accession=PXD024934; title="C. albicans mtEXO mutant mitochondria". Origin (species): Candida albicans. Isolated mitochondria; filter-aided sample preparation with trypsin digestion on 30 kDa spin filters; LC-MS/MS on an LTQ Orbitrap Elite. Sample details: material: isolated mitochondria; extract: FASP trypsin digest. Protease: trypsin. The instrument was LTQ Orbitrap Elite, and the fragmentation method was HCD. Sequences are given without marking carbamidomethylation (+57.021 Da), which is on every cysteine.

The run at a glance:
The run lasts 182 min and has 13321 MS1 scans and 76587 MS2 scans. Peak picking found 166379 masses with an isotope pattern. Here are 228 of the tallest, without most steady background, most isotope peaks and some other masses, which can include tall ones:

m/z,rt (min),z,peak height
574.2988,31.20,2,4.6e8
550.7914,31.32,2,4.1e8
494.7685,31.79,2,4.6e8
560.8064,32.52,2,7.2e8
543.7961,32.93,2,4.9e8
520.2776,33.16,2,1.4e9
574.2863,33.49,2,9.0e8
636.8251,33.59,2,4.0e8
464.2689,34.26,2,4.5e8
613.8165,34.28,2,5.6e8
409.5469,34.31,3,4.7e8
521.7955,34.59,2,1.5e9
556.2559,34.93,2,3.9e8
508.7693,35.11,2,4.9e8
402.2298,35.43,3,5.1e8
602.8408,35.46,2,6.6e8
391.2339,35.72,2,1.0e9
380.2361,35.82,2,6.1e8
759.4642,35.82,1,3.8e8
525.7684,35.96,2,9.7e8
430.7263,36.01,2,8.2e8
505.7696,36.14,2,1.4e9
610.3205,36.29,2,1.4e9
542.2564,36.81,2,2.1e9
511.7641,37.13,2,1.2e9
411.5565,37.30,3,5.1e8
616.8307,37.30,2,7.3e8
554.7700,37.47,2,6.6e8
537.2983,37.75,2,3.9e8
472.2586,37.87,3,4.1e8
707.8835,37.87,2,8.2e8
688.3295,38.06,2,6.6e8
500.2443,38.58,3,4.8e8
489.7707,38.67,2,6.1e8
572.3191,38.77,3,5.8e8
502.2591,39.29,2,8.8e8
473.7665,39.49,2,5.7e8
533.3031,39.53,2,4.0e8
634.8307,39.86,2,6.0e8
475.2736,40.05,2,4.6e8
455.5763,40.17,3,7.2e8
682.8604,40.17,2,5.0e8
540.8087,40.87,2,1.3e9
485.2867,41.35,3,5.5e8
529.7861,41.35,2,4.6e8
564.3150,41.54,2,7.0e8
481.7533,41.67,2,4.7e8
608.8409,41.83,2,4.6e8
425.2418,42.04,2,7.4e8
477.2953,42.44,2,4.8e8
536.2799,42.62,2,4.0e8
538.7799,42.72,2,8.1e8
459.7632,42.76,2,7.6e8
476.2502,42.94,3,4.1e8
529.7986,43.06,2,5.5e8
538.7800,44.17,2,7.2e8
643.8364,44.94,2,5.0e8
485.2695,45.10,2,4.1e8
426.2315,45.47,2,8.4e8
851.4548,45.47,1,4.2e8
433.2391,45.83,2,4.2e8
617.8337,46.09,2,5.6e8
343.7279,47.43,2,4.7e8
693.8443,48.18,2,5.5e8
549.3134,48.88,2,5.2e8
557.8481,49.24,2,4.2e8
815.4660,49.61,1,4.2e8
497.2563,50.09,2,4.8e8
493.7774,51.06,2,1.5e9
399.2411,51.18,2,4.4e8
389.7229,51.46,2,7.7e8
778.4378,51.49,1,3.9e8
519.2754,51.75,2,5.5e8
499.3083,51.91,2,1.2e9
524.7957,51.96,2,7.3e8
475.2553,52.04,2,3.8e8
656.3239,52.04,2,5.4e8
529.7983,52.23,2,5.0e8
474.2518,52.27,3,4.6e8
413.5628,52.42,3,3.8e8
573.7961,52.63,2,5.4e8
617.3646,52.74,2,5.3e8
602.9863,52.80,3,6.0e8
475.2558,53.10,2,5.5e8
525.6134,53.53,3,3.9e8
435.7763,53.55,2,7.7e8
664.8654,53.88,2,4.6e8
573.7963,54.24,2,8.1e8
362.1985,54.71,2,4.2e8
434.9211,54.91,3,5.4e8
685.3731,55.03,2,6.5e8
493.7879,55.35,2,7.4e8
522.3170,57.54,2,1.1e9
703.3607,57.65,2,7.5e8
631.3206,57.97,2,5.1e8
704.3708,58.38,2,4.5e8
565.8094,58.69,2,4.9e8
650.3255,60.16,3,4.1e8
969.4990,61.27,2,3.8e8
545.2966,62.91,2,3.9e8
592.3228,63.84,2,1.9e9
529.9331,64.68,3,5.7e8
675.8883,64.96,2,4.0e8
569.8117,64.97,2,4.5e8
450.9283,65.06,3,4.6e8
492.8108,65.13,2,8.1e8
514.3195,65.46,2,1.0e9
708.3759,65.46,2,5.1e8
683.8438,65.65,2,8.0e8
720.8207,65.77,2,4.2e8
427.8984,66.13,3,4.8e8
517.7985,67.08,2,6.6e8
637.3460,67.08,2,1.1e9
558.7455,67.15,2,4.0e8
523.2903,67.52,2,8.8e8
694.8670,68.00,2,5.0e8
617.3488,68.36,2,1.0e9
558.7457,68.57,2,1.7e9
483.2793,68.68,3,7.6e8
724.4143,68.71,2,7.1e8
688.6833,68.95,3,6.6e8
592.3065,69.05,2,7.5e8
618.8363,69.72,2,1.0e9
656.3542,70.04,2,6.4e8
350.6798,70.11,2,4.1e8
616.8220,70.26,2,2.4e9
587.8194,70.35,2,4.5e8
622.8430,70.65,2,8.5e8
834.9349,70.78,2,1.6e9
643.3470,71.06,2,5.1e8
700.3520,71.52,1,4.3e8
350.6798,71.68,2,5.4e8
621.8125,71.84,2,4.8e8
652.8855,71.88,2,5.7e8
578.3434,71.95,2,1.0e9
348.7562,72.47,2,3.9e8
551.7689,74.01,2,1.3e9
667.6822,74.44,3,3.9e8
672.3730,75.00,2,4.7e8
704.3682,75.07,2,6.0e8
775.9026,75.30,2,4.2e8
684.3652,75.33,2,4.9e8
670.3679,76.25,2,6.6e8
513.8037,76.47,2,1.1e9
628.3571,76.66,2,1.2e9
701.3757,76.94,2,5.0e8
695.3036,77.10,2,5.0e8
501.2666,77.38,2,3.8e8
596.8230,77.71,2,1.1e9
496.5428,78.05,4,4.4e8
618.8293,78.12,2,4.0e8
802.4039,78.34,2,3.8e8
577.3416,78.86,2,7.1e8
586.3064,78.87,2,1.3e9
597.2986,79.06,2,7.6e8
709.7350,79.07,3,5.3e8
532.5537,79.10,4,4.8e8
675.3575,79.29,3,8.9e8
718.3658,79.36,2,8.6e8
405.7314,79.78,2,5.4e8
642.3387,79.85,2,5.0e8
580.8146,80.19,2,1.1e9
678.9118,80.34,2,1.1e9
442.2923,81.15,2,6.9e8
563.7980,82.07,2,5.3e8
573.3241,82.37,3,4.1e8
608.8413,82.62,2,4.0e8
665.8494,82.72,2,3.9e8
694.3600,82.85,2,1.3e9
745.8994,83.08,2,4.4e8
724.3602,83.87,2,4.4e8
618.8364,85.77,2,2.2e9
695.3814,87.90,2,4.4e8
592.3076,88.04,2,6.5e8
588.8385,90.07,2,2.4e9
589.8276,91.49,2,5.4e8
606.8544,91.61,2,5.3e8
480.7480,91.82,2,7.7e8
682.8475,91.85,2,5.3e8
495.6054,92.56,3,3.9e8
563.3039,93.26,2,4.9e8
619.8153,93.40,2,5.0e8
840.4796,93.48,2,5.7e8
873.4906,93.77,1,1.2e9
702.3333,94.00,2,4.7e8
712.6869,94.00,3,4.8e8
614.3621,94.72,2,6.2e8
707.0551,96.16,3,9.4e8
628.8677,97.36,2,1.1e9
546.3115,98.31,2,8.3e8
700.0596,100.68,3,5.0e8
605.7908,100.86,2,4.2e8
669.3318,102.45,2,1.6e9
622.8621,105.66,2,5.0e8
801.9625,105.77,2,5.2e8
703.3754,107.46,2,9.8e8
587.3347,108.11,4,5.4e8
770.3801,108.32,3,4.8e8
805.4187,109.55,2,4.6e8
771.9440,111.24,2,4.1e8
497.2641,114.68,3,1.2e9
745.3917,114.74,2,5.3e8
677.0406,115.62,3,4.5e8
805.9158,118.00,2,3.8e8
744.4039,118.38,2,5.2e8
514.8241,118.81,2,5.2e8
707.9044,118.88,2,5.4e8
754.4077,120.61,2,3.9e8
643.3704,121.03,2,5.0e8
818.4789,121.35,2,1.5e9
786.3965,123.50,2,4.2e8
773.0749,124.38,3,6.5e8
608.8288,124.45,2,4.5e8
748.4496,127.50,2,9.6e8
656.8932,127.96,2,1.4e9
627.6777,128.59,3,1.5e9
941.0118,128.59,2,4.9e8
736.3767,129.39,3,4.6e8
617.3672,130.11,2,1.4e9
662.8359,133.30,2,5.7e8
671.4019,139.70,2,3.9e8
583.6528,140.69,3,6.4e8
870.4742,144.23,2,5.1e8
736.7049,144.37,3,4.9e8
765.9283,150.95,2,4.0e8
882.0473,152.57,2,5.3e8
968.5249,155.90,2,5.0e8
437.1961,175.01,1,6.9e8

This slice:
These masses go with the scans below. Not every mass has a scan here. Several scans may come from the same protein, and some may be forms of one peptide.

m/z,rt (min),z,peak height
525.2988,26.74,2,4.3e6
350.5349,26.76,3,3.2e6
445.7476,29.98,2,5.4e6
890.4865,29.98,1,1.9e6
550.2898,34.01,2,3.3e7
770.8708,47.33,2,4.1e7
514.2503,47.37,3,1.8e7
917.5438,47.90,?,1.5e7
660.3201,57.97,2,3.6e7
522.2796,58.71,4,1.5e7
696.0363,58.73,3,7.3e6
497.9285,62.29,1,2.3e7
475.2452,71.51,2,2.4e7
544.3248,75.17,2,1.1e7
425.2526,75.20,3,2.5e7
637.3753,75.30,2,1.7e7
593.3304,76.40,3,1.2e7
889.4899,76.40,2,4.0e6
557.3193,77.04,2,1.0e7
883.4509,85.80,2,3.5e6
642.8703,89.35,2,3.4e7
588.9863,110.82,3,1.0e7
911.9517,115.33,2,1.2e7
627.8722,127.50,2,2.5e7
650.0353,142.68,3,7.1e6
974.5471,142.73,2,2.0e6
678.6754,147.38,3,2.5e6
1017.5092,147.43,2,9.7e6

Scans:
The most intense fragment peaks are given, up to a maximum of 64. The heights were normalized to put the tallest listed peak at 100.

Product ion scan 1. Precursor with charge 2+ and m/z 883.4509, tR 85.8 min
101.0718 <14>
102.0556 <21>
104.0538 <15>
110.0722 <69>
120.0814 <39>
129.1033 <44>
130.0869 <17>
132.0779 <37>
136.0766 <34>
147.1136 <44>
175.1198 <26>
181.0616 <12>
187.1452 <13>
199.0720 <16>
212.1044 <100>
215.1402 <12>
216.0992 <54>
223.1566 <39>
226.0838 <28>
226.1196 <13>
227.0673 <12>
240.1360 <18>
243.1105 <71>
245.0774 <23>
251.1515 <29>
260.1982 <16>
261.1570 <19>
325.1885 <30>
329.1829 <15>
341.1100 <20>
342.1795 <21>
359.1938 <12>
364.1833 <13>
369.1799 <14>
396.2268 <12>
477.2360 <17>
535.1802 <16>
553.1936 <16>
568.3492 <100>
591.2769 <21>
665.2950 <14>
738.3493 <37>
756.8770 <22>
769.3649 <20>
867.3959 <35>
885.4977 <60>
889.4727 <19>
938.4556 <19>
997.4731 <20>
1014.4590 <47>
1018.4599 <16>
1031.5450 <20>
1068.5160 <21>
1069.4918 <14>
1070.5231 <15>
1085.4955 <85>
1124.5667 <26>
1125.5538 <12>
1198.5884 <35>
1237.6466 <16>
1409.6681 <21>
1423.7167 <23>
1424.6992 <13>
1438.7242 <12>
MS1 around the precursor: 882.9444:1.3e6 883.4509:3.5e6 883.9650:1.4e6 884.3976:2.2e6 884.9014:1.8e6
Candidate sequences:
1. NQVGELSVADTNNYLK isolated at M+1 (confidence 90%)
Source protein: ATP-dependent RNA helicase (NAM7, Q5A507)
Marked peaks: 243.1105 -> b2, 147.1136 -> y1, 129.1033 -> y1-H2O, 136.0766 -> imm Y, 226.0838 -> b2-NH3, 1124.5667 -> y10, 1423.7167 -> y13, 102.0556 -> imm E, 342.1795 -> b3, 938.4556 -> y8, 130.0869 -> y1-NH3, 1237.6466 -> y11, 260.1982 -> y2, 101.0718 -> imm Q

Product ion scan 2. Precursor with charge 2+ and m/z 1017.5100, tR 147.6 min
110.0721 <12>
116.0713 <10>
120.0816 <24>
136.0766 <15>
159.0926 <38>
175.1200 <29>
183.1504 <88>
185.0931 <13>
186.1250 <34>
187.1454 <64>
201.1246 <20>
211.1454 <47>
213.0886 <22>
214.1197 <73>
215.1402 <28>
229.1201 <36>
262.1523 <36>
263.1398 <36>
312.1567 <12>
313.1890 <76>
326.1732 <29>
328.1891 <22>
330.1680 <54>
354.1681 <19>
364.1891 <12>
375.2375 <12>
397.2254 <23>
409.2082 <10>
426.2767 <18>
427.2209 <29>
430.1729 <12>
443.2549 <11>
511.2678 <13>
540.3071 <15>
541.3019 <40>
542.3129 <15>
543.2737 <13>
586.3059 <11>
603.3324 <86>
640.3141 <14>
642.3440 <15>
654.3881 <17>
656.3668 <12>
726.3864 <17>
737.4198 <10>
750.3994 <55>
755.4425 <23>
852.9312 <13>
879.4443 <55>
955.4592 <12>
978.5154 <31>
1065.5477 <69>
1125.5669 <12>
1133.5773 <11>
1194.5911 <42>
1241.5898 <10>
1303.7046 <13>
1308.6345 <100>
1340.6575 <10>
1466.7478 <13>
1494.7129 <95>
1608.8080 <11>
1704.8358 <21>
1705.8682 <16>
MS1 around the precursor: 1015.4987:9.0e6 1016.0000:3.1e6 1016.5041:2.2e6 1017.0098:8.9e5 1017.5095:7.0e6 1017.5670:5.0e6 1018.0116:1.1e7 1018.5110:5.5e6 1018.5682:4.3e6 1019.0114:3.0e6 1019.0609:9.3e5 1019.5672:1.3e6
Candidate sequences:
1. TLDPIWNESVEFPMISR (confidence 99%)
Source protein: 60S ribosomal protein L6 (RPL6B, A0A8H6C0P1)
Marked peaks: 1308.6345 -> y11, 1494.7129 -> y12, 183.1504 -> PI-CO internal, 603.3324 -> y5, 1065.5477 -> y9, 187.1454 -> a2, 879.4443 -> y7, 750.3994 -> y6, 330.1680 -> b3, 211.1454 -> PI internal, 1194.5911 -> y10, 159.0926 -> imm W, 262.1523 -> y2, 229.1201 -> LD internal, 978.5154 -> y8, 326.1732 -> LDP internal, 427.2209 -> b4, 175.1200 -> y1, 215.1402 -> b2, 120.0816 -> imm F, 397.2254 -> PIW internal, 213.0886 -> DP internal, 201.1246 -> IS internal, 726.3864 -> b6, 540.3071 -> b5, 640.3141 -> PIWNE internal, 852.9312 -> y14²⁺, 511.2678 -> PIWN internal, 185.0931 -> DP-CO internal, 430.1729 -> WNE internal, 312.1567 -> b3-H2O, 375.2375 -> y3, 586.3059 -> y5-NH3, 409.2082 -> b4-H2O

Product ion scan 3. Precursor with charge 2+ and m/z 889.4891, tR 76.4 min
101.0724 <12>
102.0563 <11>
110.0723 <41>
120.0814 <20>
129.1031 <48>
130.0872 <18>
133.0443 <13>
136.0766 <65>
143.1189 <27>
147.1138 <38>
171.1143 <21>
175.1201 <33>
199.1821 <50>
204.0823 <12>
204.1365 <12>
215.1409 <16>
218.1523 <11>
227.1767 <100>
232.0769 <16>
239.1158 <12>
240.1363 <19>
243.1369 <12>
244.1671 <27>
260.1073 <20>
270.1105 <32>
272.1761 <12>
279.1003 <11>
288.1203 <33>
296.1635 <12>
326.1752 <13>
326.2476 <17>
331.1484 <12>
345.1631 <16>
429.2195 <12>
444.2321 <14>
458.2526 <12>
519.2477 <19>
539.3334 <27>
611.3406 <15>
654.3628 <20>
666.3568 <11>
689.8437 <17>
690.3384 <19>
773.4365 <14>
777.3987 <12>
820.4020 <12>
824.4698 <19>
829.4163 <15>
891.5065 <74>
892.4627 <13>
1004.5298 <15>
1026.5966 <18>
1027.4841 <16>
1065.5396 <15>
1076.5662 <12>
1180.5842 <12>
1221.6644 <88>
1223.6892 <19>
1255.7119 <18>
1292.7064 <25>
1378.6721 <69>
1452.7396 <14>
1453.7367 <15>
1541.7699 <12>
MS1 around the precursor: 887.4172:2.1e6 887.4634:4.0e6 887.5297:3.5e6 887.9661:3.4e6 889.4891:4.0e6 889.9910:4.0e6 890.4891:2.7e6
Candidate sequences:
1. ILVCAPSNVAVDHLAAK (confidence 99%)
Source protein: ATP-dependent RNA helicase (NAM7, Q5A507)
Marked peaks: 227.1767 -> b2, 1221.6644 -> y12, 199.1821 -> a2, 129.1031 -> y1-H2O, 110.0723 -> imm H, 147.1138 -> y1, 539.3334 -> y5, 1292.7064 -> y13, 654.3628 -> b6, 824.4698 -> y8, 130.0872 -> y1-NH3, 326.2476 -> b3, 1453.7367 -> y14+i, 611.3406 -> y12²⁺, 444.2321 -> LVCA internal, 1452.7396 -> y14, 133.0443 -> imm C(cam), 331.1484 -> VCA internal, 218.1523 -> y2

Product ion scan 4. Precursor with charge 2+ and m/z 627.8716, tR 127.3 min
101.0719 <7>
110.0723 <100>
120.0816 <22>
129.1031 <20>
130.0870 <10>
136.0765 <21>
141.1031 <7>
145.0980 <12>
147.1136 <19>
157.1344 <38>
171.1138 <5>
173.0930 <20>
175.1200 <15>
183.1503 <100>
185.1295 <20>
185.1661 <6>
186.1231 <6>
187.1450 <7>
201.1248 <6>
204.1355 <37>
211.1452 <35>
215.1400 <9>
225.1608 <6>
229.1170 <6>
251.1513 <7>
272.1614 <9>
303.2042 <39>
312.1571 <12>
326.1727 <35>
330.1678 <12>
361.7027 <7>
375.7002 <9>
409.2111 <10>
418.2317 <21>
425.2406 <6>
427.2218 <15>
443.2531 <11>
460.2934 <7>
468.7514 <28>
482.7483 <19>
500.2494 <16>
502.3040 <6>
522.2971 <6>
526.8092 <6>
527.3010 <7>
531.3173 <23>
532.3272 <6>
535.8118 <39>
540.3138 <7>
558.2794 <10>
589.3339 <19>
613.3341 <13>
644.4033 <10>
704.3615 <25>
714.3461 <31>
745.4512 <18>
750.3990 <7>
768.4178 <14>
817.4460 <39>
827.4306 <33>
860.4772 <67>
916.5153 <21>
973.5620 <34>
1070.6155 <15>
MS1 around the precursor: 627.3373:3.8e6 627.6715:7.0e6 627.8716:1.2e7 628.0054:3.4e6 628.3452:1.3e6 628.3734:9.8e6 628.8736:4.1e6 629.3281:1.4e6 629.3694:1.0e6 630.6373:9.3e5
Candidate sequences:
1. LAPLDTILDVGK (confidence 99%)
Source protein: 60S ribosomal protein L6 (RPL6B, A0A8H6C0P1)
Marked peaks: 860.4772 -> y8, 535.8118 -> y10²⁺, 303.2042 -> y3, 157.1344 -> a2, 204.1355 -> y2, 326.1727 -> PLD internal, 973.5620 -> y9, 531.3173 -> y5, 418.2317 -> y4, 129.1031 -> y1-H2O, 185.1295 -> b2, 147.1136 -> y1, 745.4512 -> y7, 1070.6155 -> y10, 427.2218 -> PLDT internal, 330.1678 -> LDT internal, 312.1571 -> LDT-H2O internal, 443.2531 -> LDTI internal, 130.0870 -> y1-NH3, 644.4033 -> y6, 527.3010 -> y10-NH3²⁺, 186.1231 -> y2-H2O, 526.8092 -> y10-H2O²⁺
Probable co-eluting peptide: VDLRDDLHVLDELTAR [z=3] - 175.1200 -> y1, 460.2934 -> y4, 589.3339 -> y5, 704.3615 -> y6, 714.3461 -> b6, 817.4460 -> y7, 827.4306 -> b7, 916.5153 -> y8

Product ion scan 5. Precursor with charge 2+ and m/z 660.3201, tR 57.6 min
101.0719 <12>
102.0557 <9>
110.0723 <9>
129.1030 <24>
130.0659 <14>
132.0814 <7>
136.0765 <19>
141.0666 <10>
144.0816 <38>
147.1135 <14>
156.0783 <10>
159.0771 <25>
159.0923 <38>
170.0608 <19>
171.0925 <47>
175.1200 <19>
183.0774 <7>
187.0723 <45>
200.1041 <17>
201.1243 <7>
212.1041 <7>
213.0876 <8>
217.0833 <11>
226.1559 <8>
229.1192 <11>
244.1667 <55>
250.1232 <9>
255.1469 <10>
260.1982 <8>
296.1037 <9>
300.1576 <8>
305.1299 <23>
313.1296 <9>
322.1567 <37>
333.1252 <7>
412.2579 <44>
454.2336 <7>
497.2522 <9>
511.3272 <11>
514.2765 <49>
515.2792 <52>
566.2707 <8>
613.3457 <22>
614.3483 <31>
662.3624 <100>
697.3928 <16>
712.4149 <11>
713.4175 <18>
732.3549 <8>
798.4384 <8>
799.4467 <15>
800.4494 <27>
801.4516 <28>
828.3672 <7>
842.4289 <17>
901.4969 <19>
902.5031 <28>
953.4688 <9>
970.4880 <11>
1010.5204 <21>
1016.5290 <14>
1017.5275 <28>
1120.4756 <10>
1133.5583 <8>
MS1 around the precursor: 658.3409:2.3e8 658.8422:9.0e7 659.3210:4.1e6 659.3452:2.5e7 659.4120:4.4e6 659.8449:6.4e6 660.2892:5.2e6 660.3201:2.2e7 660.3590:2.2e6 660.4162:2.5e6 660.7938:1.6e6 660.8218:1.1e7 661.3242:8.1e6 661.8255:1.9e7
Candidate sequences:
1. WYQSEDVPAPK (confidence 99%)
Source protein: 60S ribosomal protein L6 (RPL6B, A0A8H6C0P1)
Marked peaks: 244.1667 -> y2, 412.2579 -> y4, 159.0923 -> imm W, 322.1567 -> a2, 129.1030 -> y1-H2O, 136.0765 -> imm Y, 842.4289 -> y8, 147.1135 -> y1, 101.0719 -> imm Q, 511.3272 -> y5, 970.4880 -> y9, 102.0557 -> imm E, 953.4688 -> y9-NH3, 226.1559 -> y2-H2O, 1133.5583 -> y10

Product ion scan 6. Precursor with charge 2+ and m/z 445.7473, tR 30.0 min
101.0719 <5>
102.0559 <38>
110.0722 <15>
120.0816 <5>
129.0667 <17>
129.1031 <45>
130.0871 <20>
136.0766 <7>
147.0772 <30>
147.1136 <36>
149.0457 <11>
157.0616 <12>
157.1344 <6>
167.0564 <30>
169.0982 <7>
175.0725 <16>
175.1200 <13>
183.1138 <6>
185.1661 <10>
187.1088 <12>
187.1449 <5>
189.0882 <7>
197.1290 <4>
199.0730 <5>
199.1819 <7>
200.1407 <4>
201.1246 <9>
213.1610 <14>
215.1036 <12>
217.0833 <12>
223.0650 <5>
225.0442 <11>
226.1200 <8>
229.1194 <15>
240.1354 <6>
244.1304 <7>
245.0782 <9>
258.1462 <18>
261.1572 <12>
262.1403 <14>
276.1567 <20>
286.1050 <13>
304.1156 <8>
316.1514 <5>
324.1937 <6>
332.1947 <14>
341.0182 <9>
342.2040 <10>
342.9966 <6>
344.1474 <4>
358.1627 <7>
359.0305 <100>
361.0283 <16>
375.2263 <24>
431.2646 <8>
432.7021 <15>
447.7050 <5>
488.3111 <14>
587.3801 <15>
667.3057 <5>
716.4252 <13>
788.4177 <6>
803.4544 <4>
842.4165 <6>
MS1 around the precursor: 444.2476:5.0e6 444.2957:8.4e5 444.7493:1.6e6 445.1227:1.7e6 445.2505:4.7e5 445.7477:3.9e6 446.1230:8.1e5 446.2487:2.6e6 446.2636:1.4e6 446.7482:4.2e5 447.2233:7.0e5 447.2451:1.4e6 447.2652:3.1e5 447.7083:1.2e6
Candidate sequences:
1. SSEVIVEK (confidence 99%)
Source protein: 60S ribosomal protein L6 (RPL6B, A0A8H6C0P1)
Marked peaks: 129.1031 -> y1-H2O, 102.0559 -> imm E, 147.1136 -> y1, 147.0772 -> a2, 375.2263 -> y3, 276.1567 -> y2, 130.0871 -> y1-NH3, 258.1462 -> y2-H2O, 175.0725 -> b2, 587.3801 -> y5, 488.3111 -> y4, 286.1050 -> b3-H2O, 716.4252 -> y6, 157.0616 -> b2-H2O, 342.2040 -> EVI internal, 304.1156 -> b3, 324.1937 -> EVI-H2O internal, 316.1514 -> SEV internal, 803.4544 -> y7

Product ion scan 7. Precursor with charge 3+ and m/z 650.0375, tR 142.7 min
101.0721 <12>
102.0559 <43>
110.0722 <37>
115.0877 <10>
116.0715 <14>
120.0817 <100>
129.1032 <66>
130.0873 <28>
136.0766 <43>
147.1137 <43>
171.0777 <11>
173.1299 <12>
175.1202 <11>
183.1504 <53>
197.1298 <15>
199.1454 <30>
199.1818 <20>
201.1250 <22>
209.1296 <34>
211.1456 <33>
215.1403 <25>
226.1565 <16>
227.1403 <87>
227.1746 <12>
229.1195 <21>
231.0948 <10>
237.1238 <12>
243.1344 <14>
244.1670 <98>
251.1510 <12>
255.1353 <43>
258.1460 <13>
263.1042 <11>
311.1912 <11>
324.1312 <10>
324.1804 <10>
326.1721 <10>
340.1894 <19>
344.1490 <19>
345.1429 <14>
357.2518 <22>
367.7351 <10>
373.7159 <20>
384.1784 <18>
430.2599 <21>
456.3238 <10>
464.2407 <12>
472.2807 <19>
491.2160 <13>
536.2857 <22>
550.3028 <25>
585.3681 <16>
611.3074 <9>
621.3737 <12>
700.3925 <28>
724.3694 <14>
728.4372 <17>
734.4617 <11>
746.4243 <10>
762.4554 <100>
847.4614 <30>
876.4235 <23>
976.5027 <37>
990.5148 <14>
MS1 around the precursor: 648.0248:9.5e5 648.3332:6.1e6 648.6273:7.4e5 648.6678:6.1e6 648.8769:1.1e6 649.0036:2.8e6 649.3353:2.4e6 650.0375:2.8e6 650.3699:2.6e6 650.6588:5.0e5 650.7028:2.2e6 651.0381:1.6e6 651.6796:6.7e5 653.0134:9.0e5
Candidate sequences:
1. LLGHEVLPIEFDIDLPK (confidence 99%)
Source protein: ATP-dependent RNA helicase (NAM7, Q5A507)
Marked peaks: 120.0817 -> imm F, 762.4554 -> b7, 244.1670 -> y2, 227.1403 -> y2-NH3, 129.1032 -> y1-H2O, 183.1504 -> LP-CO internal, 147.1137 -> y1, 102.0559 -> imm E, 110.0722 -> imm H, 976.5027 -> y8, 211.1456 -> LP internal, 847.4614 -> y7, 130.0873 -> y1-NH3, 700.3925 -> y6, 550.3028 -> b5, 215.1403 -> IE-CO internal, 201.1250 -> EV-CO internal, 357.2518 -> y3, 229.1195 -> EV internal, 430.2599 -> b8²⁺, 199.1818 -> a2, 340.1894 -> PIE internal, 472.2807 -> y4, 344.1490 -> DID internal, 226.1565 -> y2-H2O, 585.3681 -> y5, 243.1344 -> IE internal, 491.2160 -> FDID internal, 227.1746 -> b2, 263.1042 -> FD internal, 734.4617 -> a7, 324.1312 -> GHE internal, 326.1721 -> DLP internal

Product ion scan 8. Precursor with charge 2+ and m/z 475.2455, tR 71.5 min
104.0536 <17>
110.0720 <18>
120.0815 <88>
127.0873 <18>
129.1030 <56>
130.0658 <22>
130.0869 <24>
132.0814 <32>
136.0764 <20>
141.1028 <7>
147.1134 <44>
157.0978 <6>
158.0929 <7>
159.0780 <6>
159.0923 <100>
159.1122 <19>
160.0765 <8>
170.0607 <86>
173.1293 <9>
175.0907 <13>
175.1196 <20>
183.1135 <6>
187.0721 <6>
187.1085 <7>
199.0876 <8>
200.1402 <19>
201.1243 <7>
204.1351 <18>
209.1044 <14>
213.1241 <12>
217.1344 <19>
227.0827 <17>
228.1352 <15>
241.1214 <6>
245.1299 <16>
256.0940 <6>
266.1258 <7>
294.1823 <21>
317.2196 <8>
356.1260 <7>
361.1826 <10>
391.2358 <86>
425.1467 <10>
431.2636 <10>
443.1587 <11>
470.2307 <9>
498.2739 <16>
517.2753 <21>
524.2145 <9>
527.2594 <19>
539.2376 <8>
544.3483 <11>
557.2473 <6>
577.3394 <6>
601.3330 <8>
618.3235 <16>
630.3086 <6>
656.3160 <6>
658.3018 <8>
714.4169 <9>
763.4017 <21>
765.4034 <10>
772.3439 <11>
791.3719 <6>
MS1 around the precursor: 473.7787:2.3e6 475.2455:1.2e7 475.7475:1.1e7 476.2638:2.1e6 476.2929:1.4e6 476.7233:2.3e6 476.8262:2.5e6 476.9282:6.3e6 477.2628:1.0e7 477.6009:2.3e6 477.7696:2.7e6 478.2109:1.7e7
Candidate sequences:
1. WGESVPFK (confidence 99%)
Source protein: 60S ribosomal protein L6 (RPL6B, A0A8H6C0P1)
Marked peaks: 159.0923 -> imm W, 120.0815 -> imm F, 391.2358 -> y3, 129.1030 -> y1-H2O, 147.1134 -> y1, 130.0869 -> y1-NH3, 763.4017 -> y7, 294.1823 -> y2, 577.3394 -> y5

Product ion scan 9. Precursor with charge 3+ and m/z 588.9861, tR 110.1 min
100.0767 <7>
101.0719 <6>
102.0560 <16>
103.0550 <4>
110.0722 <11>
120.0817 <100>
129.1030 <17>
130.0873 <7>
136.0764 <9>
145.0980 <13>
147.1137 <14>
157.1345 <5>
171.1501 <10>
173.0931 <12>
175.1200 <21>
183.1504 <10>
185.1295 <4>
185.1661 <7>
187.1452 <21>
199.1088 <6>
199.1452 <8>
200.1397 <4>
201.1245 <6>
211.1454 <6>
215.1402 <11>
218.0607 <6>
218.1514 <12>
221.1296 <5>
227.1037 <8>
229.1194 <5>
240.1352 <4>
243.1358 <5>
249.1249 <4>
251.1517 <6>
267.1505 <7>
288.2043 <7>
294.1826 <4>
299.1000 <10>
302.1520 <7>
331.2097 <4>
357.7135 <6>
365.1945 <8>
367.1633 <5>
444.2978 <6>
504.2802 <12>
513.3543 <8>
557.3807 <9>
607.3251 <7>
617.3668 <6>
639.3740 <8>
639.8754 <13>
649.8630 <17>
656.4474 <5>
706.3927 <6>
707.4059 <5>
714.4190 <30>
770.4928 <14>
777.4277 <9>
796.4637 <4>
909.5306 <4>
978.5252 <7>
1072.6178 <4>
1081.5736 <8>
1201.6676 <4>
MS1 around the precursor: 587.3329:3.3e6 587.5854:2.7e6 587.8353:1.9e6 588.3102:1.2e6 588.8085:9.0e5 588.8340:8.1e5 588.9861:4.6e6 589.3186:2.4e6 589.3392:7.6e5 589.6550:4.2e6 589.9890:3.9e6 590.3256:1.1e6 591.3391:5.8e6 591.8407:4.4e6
Candidate sequences:
1. ATFFPEYIRPPLDAK (confidence 99%)
Source protein: 60S ribosomal protein L6 (RPL6B, A0A8H6C0P1)
Marked peaks: 120.0817 -> imm F, 129.1030 -> y1-H2O, 649.8630 -> y11²⁺, 102.0560 -> imm E, 147.1137 -> y1, 145.0980 -> a2, 173.0931 -> b2, 218.1514 -> y2, 136.0764 -> imm Y, 130.0873 -> y1-NH3, 302.1520 -> b3-H2O, 201.1245 -> y2-NH3, 1072.6178 -> y9, 200.1397 -> y2-H2O, 1201.6676 -> y10
Probable co-eluting peptide: IHNIEVAFEPLTLDR [z=3] - 175.1200 -> y1, 251.1517 -> b2, 365.1945 -> b3, 504.2802 -> y4, 607.3251 -> b5, 617.3668 -> y5, 706.3927 -> b6, 714.4190 -> y6, 777.4277 -> b7

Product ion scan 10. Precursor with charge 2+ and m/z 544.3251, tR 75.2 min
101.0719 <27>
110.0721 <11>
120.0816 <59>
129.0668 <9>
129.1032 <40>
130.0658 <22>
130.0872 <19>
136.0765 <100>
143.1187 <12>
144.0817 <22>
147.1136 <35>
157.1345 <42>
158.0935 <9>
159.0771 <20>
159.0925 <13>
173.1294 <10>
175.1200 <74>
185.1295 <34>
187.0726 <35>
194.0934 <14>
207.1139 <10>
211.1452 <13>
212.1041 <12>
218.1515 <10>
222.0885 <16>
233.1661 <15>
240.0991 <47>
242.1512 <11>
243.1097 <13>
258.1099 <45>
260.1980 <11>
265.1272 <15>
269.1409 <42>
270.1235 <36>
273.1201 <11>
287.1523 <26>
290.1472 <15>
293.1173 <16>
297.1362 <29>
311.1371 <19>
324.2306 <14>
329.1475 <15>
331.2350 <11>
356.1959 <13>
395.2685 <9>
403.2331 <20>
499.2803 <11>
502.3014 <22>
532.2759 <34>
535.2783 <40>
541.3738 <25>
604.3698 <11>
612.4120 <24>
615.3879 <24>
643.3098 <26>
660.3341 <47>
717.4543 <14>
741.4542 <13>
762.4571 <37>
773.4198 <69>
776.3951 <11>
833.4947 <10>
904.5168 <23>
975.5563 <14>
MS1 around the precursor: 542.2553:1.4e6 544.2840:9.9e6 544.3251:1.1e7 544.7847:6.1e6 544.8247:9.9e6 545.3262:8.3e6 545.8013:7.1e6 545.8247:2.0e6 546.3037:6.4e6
Candidate sequences:
1. DAALLSEIKK (confidence 70%)
Source protein: 60S ribosomal protein L6 (RPL6B, A0A8H6C0P1), if the peptide is right
Marked peaks: 240.0991 -> b3-H2O, 258.1099 -> b3, 129.1032 -> y1-H2O, 187.0726 -> b2, 147.1136 -> y1, 159.0771 -> a2, 130.0872 -> y1-NH3, 717.4543 -> y6, 604.3698 -> y5

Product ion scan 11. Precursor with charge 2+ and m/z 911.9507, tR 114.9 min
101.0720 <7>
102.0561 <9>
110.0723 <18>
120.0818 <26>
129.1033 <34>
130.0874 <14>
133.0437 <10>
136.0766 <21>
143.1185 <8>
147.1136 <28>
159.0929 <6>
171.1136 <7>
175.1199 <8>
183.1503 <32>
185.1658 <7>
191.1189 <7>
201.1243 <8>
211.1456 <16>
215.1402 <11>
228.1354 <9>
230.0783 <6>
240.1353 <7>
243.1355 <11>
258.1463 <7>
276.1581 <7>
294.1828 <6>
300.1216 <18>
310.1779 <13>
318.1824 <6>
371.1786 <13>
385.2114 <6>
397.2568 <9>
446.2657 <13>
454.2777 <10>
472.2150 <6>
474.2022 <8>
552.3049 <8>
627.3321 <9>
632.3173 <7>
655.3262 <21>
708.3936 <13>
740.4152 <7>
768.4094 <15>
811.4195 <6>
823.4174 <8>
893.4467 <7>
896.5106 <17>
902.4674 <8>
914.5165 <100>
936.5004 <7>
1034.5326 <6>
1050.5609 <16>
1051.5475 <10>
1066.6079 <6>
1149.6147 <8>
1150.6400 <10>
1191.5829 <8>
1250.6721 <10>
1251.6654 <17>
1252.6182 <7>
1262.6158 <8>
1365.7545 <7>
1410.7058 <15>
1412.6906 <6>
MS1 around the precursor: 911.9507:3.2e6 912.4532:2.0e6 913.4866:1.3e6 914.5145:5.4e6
Candidate sequences:
1. SDPLCTVNLDGVEIYK (confidence 99%)
Source protein: 60S ribosomal protein L6 (RPL6B, A0A8H6C0P1)
Marked peaks: 129.1033 -> y1-H2O, 147.1136 -> y1, 136.0766 -> imm Y, 300.1216 -> b3, 1050.5609 -> y9, 1410.7058 -> y12, 130.0874 -> y1-NH3, 371.1786 -> PLC internal, 310.1779 -> y2, 708.3936 -> y6, 1250.6721 -> y11, 133.0437 -> imm C(cam), 102.0561 -> imm E, 823.4174 -> y7, 1149.6147 -> y10, 552.3049 -> y4, 936.5004 -> y8, 385.2114 -> LDGV internal

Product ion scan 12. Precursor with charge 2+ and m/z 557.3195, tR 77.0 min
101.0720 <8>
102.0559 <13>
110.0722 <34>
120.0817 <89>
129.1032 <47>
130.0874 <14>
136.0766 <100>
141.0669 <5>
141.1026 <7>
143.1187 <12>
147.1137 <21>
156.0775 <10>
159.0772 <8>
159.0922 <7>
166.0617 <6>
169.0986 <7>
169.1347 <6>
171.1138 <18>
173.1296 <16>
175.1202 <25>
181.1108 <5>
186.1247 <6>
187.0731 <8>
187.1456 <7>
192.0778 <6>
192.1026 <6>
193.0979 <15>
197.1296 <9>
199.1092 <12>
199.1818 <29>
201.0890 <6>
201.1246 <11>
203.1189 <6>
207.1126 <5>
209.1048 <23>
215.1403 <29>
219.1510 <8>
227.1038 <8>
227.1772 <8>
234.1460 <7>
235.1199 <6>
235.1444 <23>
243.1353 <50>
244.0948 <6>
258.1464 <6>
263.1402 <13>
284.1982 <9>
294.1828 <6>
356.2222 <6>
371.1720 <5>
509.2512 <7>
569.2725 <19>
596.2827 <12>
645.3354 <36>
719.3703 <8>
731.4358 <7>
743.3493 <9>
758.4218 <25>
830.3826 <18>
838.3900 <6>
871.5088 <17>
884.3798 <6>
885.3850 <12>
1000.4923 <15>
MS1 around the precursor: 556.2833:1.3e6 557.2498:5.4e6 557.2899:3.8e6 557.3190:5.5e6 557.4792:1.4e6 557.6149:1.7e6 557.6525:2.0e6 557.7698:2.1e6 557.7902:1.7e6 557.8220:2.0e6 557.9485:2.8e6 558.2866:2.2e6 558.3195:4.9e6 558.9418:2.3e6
Candidate sequences:
1. LEIIGGENLR (confidence 90%)
Source protein: 60S ribosomal protein L6 (RPL6B, A0A8H6C0P1)
Marked peaks: 243.1353 -> b2, 645.3354 -> y6, 215.1403 -> a2, 758.4218 -> y7, 175.1202 -> y1, 871.5088 -> y8, 102.0559 -> imm E, 356.2222 -> b3
Probable co-eluting peptide: IGLSFSGGGYR [z=2] - 171.1138 -> b2, 284.1982 -> b3, 509.2512 -> y5, 596.2827 -> y6, 743.3493 -> y7, 830.3826 -> y8, 1000.4923 -> y10

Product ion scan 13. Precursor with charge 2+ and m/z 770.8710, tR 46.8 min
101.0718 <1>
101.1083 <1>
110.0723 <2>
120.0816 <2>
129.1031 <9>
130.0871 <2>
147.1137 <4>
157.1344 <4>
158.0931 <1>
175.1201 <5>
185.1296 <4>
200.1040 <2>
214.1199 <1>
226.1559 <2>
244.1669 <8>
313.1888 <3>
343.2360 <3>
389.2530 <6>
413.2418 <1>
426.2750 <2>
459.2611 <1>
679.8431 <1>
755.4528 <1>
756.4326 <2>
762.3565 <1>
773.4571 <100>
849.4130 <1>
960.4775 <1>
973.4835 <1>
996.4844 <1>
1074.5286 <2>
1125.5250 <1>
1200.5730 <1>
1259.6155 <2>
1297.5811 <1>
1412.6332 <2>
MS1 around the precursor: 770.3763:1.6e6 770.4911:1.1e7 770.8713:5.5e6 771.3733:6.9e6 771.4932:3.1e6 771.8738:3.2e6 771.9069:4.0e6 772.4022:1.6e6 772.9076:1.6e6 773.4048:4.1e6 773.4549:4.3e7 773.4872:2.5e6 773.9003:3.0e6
Candidate sequences:
1. KSEAEFFNESQPK (confidence 90%)
Source protein: 60S ribosomal protein L6 (RPL6B, A0A8H6C0P1)
Marked peaks: 129.1031 -> y1-H2O, 244.1669 -> y2, 147.1137 -> y1, 130.0871 -> y1-NH3, 120.0816 -> imm F, 226.1559 -> y2-H2O, 1412.6332 -> y12, 849.4130 -> y7, 996.4844 -> y8, 1297.5811 -> b11, 1125.5250 -> y9, 762.3565 -> p-NH3²⁺, 101.1083 -> a1, 459.2611 -> y4, 101.0718 -> imm Q

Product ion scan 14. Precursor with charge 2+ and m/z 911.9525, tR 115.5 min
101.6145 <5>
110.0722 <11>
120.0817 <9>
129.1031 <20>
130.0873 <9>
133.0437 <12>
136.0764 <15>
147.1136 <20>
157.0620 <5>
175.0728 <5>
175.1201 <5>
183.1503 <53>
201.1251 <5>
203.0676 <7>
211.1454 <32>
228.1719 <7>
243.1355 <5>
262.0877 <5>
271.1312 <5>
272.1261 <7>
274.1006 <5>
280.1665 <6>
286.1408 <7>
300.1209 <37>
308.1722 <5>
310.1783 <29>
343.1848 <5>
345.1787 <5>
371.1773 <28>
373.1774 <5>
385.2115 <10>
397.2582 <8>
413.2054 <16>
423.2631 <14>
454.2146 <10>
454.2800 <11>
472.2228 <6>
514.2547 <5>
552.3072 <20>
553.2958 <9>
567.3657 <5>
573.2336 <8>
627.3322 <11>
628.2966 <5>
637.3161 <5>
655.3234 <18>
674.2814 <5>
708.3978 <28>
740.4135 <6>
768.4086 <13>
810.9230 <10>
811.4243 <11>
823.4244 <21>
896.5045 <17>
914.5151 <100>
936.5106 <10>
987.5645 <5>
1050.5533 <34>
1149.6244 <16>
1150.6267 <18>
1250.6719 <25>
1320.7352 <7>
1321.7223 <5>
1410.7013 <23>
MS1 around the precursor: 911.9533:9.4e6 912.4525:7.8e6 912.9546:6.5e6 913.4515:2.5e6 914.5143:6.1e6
Same precursor as scan 11. The peaks in common include that scan's y4, y6, y7, y8, y9, y10, y11 and y12.
Candidate sequences:
1. SDPLCTVNLDGVEIYK (confidence 99%)
Source protein: 60S ribosomal protein L6 (RPL6B, A0A8H6C0P1)
Marked peaks: 183.1503 -> PL-CO internal, 300.1209 -> b3, 1050.5533 -> y9, 211.1454 -> PL internal, 310.1783 -> y2, 371.1773 -> PLC internal, 708.3978 -> y6, 1250.6719 -> y11, 1410.7013 -> y12, 823.4244 -> y7, 129.1031 -> y1-H2O, 552.3072 -> y4, 147.1136 -> y1, 1150.6267 -> y10+i, 1149.6244 -> y10, 413.2054 -> b4, 136.0764 -> imm Y, 423.2631 -> y3, 133.0437 -> imm C(cam), 811.4243 -> y14²⁺+i, 936.5106 -> y8, 385.2115 -> a4, 810.9230 -> y14²⁺, 130.0873 -> y1-NH3, 573.2336 -> b5, 272.1261 -> a3, 203.0676 -> b2, 286.1408 -> LDG internal, 472.2228 -> PLCT internal, 674.2814 -> b6, 262.0877 -> CT internal, 201.1251 -> TV internal, 243.1355 -> EI internal, 175.0728 -> a2

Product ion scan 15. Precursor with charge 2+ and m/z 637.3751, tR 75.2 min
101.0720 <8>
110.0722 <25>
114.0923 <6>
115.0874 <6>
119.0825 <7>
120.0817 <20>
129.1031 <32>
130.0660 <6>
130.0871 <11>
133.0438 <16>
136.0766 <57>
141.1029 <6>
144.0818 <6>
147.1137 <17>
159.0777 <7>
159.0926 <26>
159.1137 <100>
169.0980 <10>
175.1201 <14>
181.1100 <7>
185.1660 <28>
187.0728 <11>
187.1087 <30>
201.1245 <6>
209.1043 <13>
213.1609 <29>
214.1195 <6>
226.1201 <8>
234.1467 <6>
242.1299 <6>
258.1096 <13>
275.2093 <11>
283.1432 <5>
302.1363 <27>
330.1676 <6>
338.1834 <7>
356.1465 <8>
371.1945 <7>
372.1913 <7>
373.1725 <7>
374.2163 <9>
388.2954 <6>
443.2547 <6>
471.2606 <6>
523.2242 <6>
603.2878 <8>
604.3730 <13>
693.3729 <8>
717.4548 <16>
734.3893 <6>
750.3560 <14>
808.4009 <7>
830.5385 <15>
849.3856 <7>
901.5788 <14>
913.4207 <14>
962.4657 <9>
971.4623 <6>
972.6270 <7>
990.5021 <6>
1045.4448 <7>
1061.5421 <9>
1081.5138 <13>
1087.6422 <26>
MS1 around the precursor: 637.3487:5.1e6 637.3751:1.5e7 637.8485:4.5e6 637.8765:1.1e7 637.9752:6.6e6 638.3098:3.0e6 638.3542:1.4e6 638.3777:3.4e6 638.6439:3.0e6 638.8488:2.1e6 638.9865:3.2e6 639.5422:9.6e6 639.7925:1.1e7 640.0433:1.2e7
Candidate sequences:
1. SVDAALLSEIKK (confidence 99%)
Source protein: 60S ribosomal protein L6 (RPL6B, A0A8H6C0P1)
Marked peaks: 159.1137 -> a2, 129.1031 -> y1-H2O, 187.1087 -> b2, 302.1363 -> b3, 1087.6422 -> y10, 147.1137 -> y1, 717.4548 -> y6, 830.5385 -> y7, 901.5788 -> y8, 604.3730 -> y5, 258.1096 -> DAA internal, 130.0871 -> y1-NH3, 275.2093 -> y2, 169.0980 -> b2-H2O, 373.1725 -> b4, 371.1945 -> DAAL internal, 388.2954 -> y3, 443.2547 -> LLSE internal, 330.1676 -> LSE internal
Probable co-eluting peptide: VNSAVVTCPAYFNDAQR [z=3] - 175.1201 -> y1, 214.1195 -> b2, 372.1913 -> b4, 374.2163 -> y3, 471.2606 -> b5, 603.2878 -> y5, 750.3560 -> y6, 913.4207 -> y7, 1081.5138 -> y9

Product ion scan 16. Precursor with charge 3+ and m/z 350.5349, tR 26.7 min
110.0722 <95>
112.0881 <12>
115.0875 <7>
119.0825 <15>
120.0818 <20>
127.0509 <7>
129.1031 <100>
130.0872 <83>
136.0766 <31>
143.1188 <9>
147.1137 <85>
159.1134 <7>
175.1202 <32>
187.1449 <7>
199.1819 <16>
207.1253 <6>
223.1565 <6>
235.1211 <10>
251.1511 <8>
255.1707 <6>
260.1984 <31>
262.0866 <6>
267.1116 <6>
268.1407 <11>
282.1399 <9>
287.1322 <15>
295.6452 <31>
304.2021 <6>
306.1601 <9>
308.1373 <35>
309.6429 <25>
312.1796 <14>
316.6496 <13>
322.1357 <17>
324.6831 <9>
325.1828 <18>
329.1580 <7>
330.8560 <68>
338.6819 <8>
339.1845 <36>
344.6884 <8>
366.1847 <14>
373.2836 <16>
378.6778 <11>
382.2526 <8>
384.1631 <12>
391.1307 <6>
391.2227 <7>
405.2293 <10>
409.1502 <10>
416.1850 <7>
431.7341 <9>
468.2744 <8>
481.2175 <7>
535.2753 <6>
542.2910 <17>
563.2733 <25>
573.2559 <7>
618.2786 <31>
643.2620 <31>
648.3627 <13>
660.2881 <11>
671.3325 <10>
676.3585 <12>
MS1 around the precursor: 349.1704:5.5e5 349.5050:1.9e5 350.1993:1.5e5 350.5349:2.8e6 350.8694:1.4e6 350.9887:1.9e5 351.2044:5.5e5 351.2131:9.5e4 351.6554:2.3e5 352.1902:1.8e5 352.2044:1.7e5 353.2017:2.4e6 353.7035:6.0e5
Candidate sequences:
1. NGDRPHLLK (confidence 90%)
Source protein: 60S ribosomal protein L6 (RPL6B, A0A8H6C0P1)
Marked peaks: 129.1031 -> y1-H2O, 110.0722 -> imm H, 147.1137 -> y1, 130.0872 -> y1-NH3, 260.1984 -> y2, 373.2836 -> y3, 112.0881 -> imm R-NH3, 660.2881 -> b6-NH3, 468.2744 -> y8²⁺, 382.2526 -> y6²⁺, 187.1449 -> y3²⁺, 329.1580 -> GDR internal, 391.2227 -> RPH internal, 304.2021 -> y5²⁺, 255.1707 -> y6³⁺

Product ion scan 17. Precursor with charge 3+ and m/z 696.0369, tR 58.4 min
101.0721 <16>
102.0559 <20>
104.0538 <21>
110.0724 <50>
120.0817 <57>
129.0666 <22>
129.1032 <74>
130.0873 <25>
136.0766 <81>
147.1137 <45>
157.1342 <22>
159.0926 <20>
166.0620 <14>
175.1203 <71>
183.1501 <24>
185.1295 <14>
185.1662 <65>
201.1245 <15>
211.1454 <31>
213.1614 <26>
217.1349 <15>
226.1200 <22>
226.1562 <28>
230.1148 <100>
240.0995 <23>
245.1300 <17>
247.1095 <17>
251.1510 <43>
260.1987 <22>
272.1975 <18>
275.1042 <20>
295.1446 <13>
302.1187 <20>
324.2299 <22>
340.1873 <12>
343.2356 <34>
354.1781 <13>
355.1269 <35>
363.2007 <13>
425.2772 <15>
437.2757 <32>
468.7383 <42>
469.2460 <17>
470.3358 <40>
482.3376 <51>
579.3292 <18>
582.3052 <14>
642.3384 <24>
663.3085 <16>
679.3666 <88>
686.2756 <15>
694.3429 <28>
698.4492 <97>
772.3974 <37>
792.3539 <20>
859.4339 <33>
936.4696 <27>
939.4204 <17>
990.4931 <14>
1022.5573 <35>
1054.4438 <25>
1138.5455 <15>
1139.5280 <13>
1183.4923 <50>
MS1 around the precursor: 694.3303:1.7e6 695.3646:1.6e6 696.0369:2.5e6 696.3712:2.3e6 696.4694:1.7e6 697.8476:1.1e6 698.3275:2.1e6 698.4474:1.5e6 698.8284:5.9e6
Candidate sequences:
1. EQDLPKPQQPFVPHGNVR (confidence 90%)
Source protein: 60S ribosomal protein L6 (RPL6B, A0A8H6C0P1)
Marked peaks: 230.1148 -> a2, 679.3666 -> y6, 175.1203 -> y1, 120.0817 -> imm F, 110.0724 -> imm H, 468.7383 -> b8²⁺, 1022.5573 -> y9, 355.1269 -> b3-H2O, 694.3429 -> b6-NH3, 936.4696 -> b8, 240.0995 -> b2-H2O, 102.0559 -> a1, 579.3292 -> PKPQQ internal, 101.0721 -> imm Q, 582.3052 -> y5, 354.1781 -> PQQ internal, 340.1873 -> y6²⁺

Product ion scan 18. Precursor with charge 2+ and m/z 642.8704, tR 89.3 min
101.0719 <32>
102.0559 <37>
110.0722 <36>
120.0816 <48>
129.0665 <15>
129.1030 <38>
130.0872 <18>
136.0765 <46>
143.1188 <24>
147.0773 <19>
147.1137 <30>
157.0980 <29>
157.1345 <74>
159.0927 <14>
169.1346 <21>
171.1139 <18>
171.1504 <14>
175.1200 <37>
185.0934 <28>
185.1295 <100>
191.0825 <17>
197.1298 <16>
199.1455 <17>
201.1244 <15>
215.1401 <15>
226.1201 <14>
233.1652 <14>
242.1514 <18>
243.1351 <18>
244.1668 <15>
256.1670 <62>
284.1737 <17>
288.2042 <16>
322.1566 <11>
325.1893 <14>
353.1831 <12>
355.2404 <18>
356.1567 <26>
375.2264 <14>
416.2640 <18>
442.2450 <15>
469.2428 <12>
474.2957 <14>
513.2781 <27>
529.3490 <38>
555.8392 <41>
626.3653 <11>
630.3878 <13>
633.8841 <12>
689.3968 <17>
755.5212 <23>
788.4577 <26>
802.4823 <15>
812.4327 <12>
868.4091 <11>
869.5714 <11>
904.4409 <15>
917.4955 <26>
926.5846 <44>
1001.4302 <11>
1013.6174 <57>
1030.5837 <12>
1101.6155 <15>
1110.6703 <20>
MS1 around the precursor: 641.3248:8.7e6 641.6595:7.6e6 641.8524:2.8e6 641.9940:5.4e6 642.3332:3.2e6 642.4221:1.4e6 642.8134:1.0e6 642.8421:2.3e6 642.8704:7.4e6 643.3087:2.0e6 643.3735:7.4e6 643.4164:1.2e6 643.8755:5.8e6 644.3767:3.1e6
Candidate sequences:
1. SSPSGNIILQLR (confidence 99%)
Source protein: 60S ribosomal protein L6 (RPL6B, A0A8H6C0P1)
Marked peaks: 1013.6174 -> y9, 926.5846 -> y8, 555.8392 -> y10²⁺, 529.3490 -> y4, 175.1200 -> y1, 101.0719 -> imm Q, 356.1567 -> PSGN internal, 755.5212 -> y6, 1110.6703 -> y10, 147.0773 -> a2, 416.2640 -> y3, 288.2042 -> y2, 469.2428 -> PSGNI internal
Probable co-eluting peptide: IAALESAGVVVEK [z=2] - 147.1137 -> y1, 185.1295 -> b2, 256.1670 -> b3, 375.2264 -> y3, 474.2957 -> y4, 630.3878 -> y6, 788.4577 -> y8, 917.4955 -> y9, 1030.5837 -> y10, 1101.6155 -> y11

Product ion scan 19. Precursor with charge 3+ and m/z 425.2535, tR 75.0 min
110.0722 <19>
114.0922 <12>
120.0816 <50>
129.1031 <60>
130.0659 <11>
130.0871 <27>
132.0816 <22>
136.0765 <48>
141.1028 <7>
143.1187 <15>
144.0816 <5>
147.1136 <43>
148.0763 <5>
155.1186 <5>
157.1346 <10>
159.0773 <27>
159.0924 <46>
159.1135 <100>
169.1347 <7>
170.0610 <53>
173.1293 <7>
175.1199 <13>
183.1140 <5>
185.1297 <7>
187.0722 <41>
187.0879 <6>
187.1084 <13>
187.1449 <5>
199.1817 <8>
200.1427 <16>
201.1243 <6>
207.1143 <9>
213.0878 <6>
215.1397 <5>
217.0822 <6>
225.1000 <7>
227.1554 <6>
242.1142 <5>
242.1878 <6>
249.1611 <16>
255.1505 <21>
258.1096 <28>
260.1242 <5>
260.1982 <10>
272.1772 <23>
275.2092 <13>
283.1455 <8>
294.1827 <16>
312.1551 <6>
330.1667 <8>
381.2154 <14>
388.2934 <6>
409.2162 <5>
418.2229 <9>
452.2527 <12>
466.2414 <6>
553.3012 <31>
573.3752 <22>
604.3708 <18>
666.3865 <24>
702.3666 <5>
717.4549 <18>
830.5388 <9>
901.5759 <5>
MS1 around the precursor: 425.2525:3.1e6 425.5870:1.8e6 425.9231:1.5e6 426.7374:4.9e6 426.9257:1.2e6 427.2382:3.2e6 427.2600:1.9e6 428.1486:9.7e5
The same neutral mass as scan 15, at another charge and at about the same time. The peaks in common include scan 15's b2, y1, y2, y3, y5, y6, y7 and y8.
Candidate sequences:
1. SVDAALLSEIKK (confidence 99%)
Source protein: 60S ribosomal protein L6 (RPL6B, A0A8H6C0P1)
Marked peaks: 159.1135 -> a2, 129.1031 -> y1-H2O, 147.1136 -> y1, 258.1096 -> DAA internal, 130.0871 -> y1-NH3, 717.4549 -> y6, 604.3708 -> y5, 187.1084 -> b2, 275.2092 -> y2, 830.5388 -> y7, 330.1667 -> LSE internal, 388.2934 -> y3, 312.1551 -> LSE-H2O internal, 901.5759 -> y8

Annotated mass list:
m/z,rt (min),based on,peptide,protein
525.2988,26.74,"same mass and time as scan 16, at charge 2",NGDRPHLLK,RPL6B
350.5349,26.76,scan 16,NGDRPHLLK,RPL6B
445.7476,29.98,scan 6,SSEVIVEK,RPL6B
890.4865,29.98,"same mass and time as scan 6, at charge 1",SSEVIVEK,RPL6B
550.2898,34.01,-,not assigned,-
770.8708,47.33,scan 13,KSEAEFFNESQPK,RPL6B
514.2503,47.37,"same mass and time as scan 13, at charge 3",KSEAEFFNESQPK,RPL6B
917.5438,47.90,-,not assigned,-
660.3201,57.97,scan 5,WYQSEDVPAPK,RPL6B
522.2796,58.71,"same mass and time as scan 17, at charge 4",EQDLPKPQQPFVPHGNVR,RPL6B
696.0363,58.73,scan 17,EQDLPKPQQPFVPHGNVR,RPL6B
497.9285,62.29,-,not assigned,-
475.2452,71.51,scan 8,WGESVPFK,RPL6B
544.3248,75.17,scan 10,DAALLSEIKK (uncertain),"RPL6B, if the peptide is right"
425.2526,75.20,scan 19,SVDAALLSEIKK,RPL6B
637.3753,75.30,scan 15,SVDAALLSEIKK,RPL6B
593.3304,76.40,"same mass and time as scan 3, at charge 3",ILVCAPSNVAVDHLAAK,NAM7
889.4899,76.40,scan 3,ILVCAPSNVAVDHLAAK,NAM7
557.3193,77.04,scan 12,LEIIGGENLR,RPL6B
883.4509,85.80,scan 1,NQVGELSVADTNNYLK isolated at M+1,NAM7
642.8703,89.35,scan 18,SSPSGNIILQLR,RPL6B
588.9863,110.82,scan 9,ATFFPEYIRPPLDAK,RPL6B
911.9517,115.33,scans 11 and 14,SDPLCTVNLDGVEIYK,RPL6B
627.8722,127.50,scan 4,LAPLDTILDVGK,RPL6B
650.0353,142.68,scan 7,LLGHEVLPIEFDIDLPK,NAM7
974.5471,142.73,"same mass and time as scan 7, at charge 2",LLGHEVLPIEFDIDLPK,NAM7
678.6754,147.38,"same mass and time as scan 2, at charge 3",TLDPIWNESVEFPMISR,RPL6B
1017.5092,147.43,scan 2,TLDPIWNESVEFPMISR,RPL6B

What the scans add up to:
- Scans 1, 3 and 7: 3 peptides of ATP-dependent RNA helicase (NAM7, Q5A507). These scans cover residues 415-431, 487-503 and 551-566 of its 1019 residues.
- Scans 2, 4, 5, 6, 8, 9, 11, 12, 13, 14, 15, 16, 17, 18 and 19: 13 peptides of 60S ribosomal protein L6 (RPL6B, A0A8H6C0P1). These scans cover residues 959-966, 1005-1016, 1019-1028, 1036-1051, 1058-1074, 1127-1141, 1246-1263, 1338-1357, 1401-1411, 1508-1520, 1533-1544 and 1560-1568 of its 1569 residues. Scan 10 may belong here too.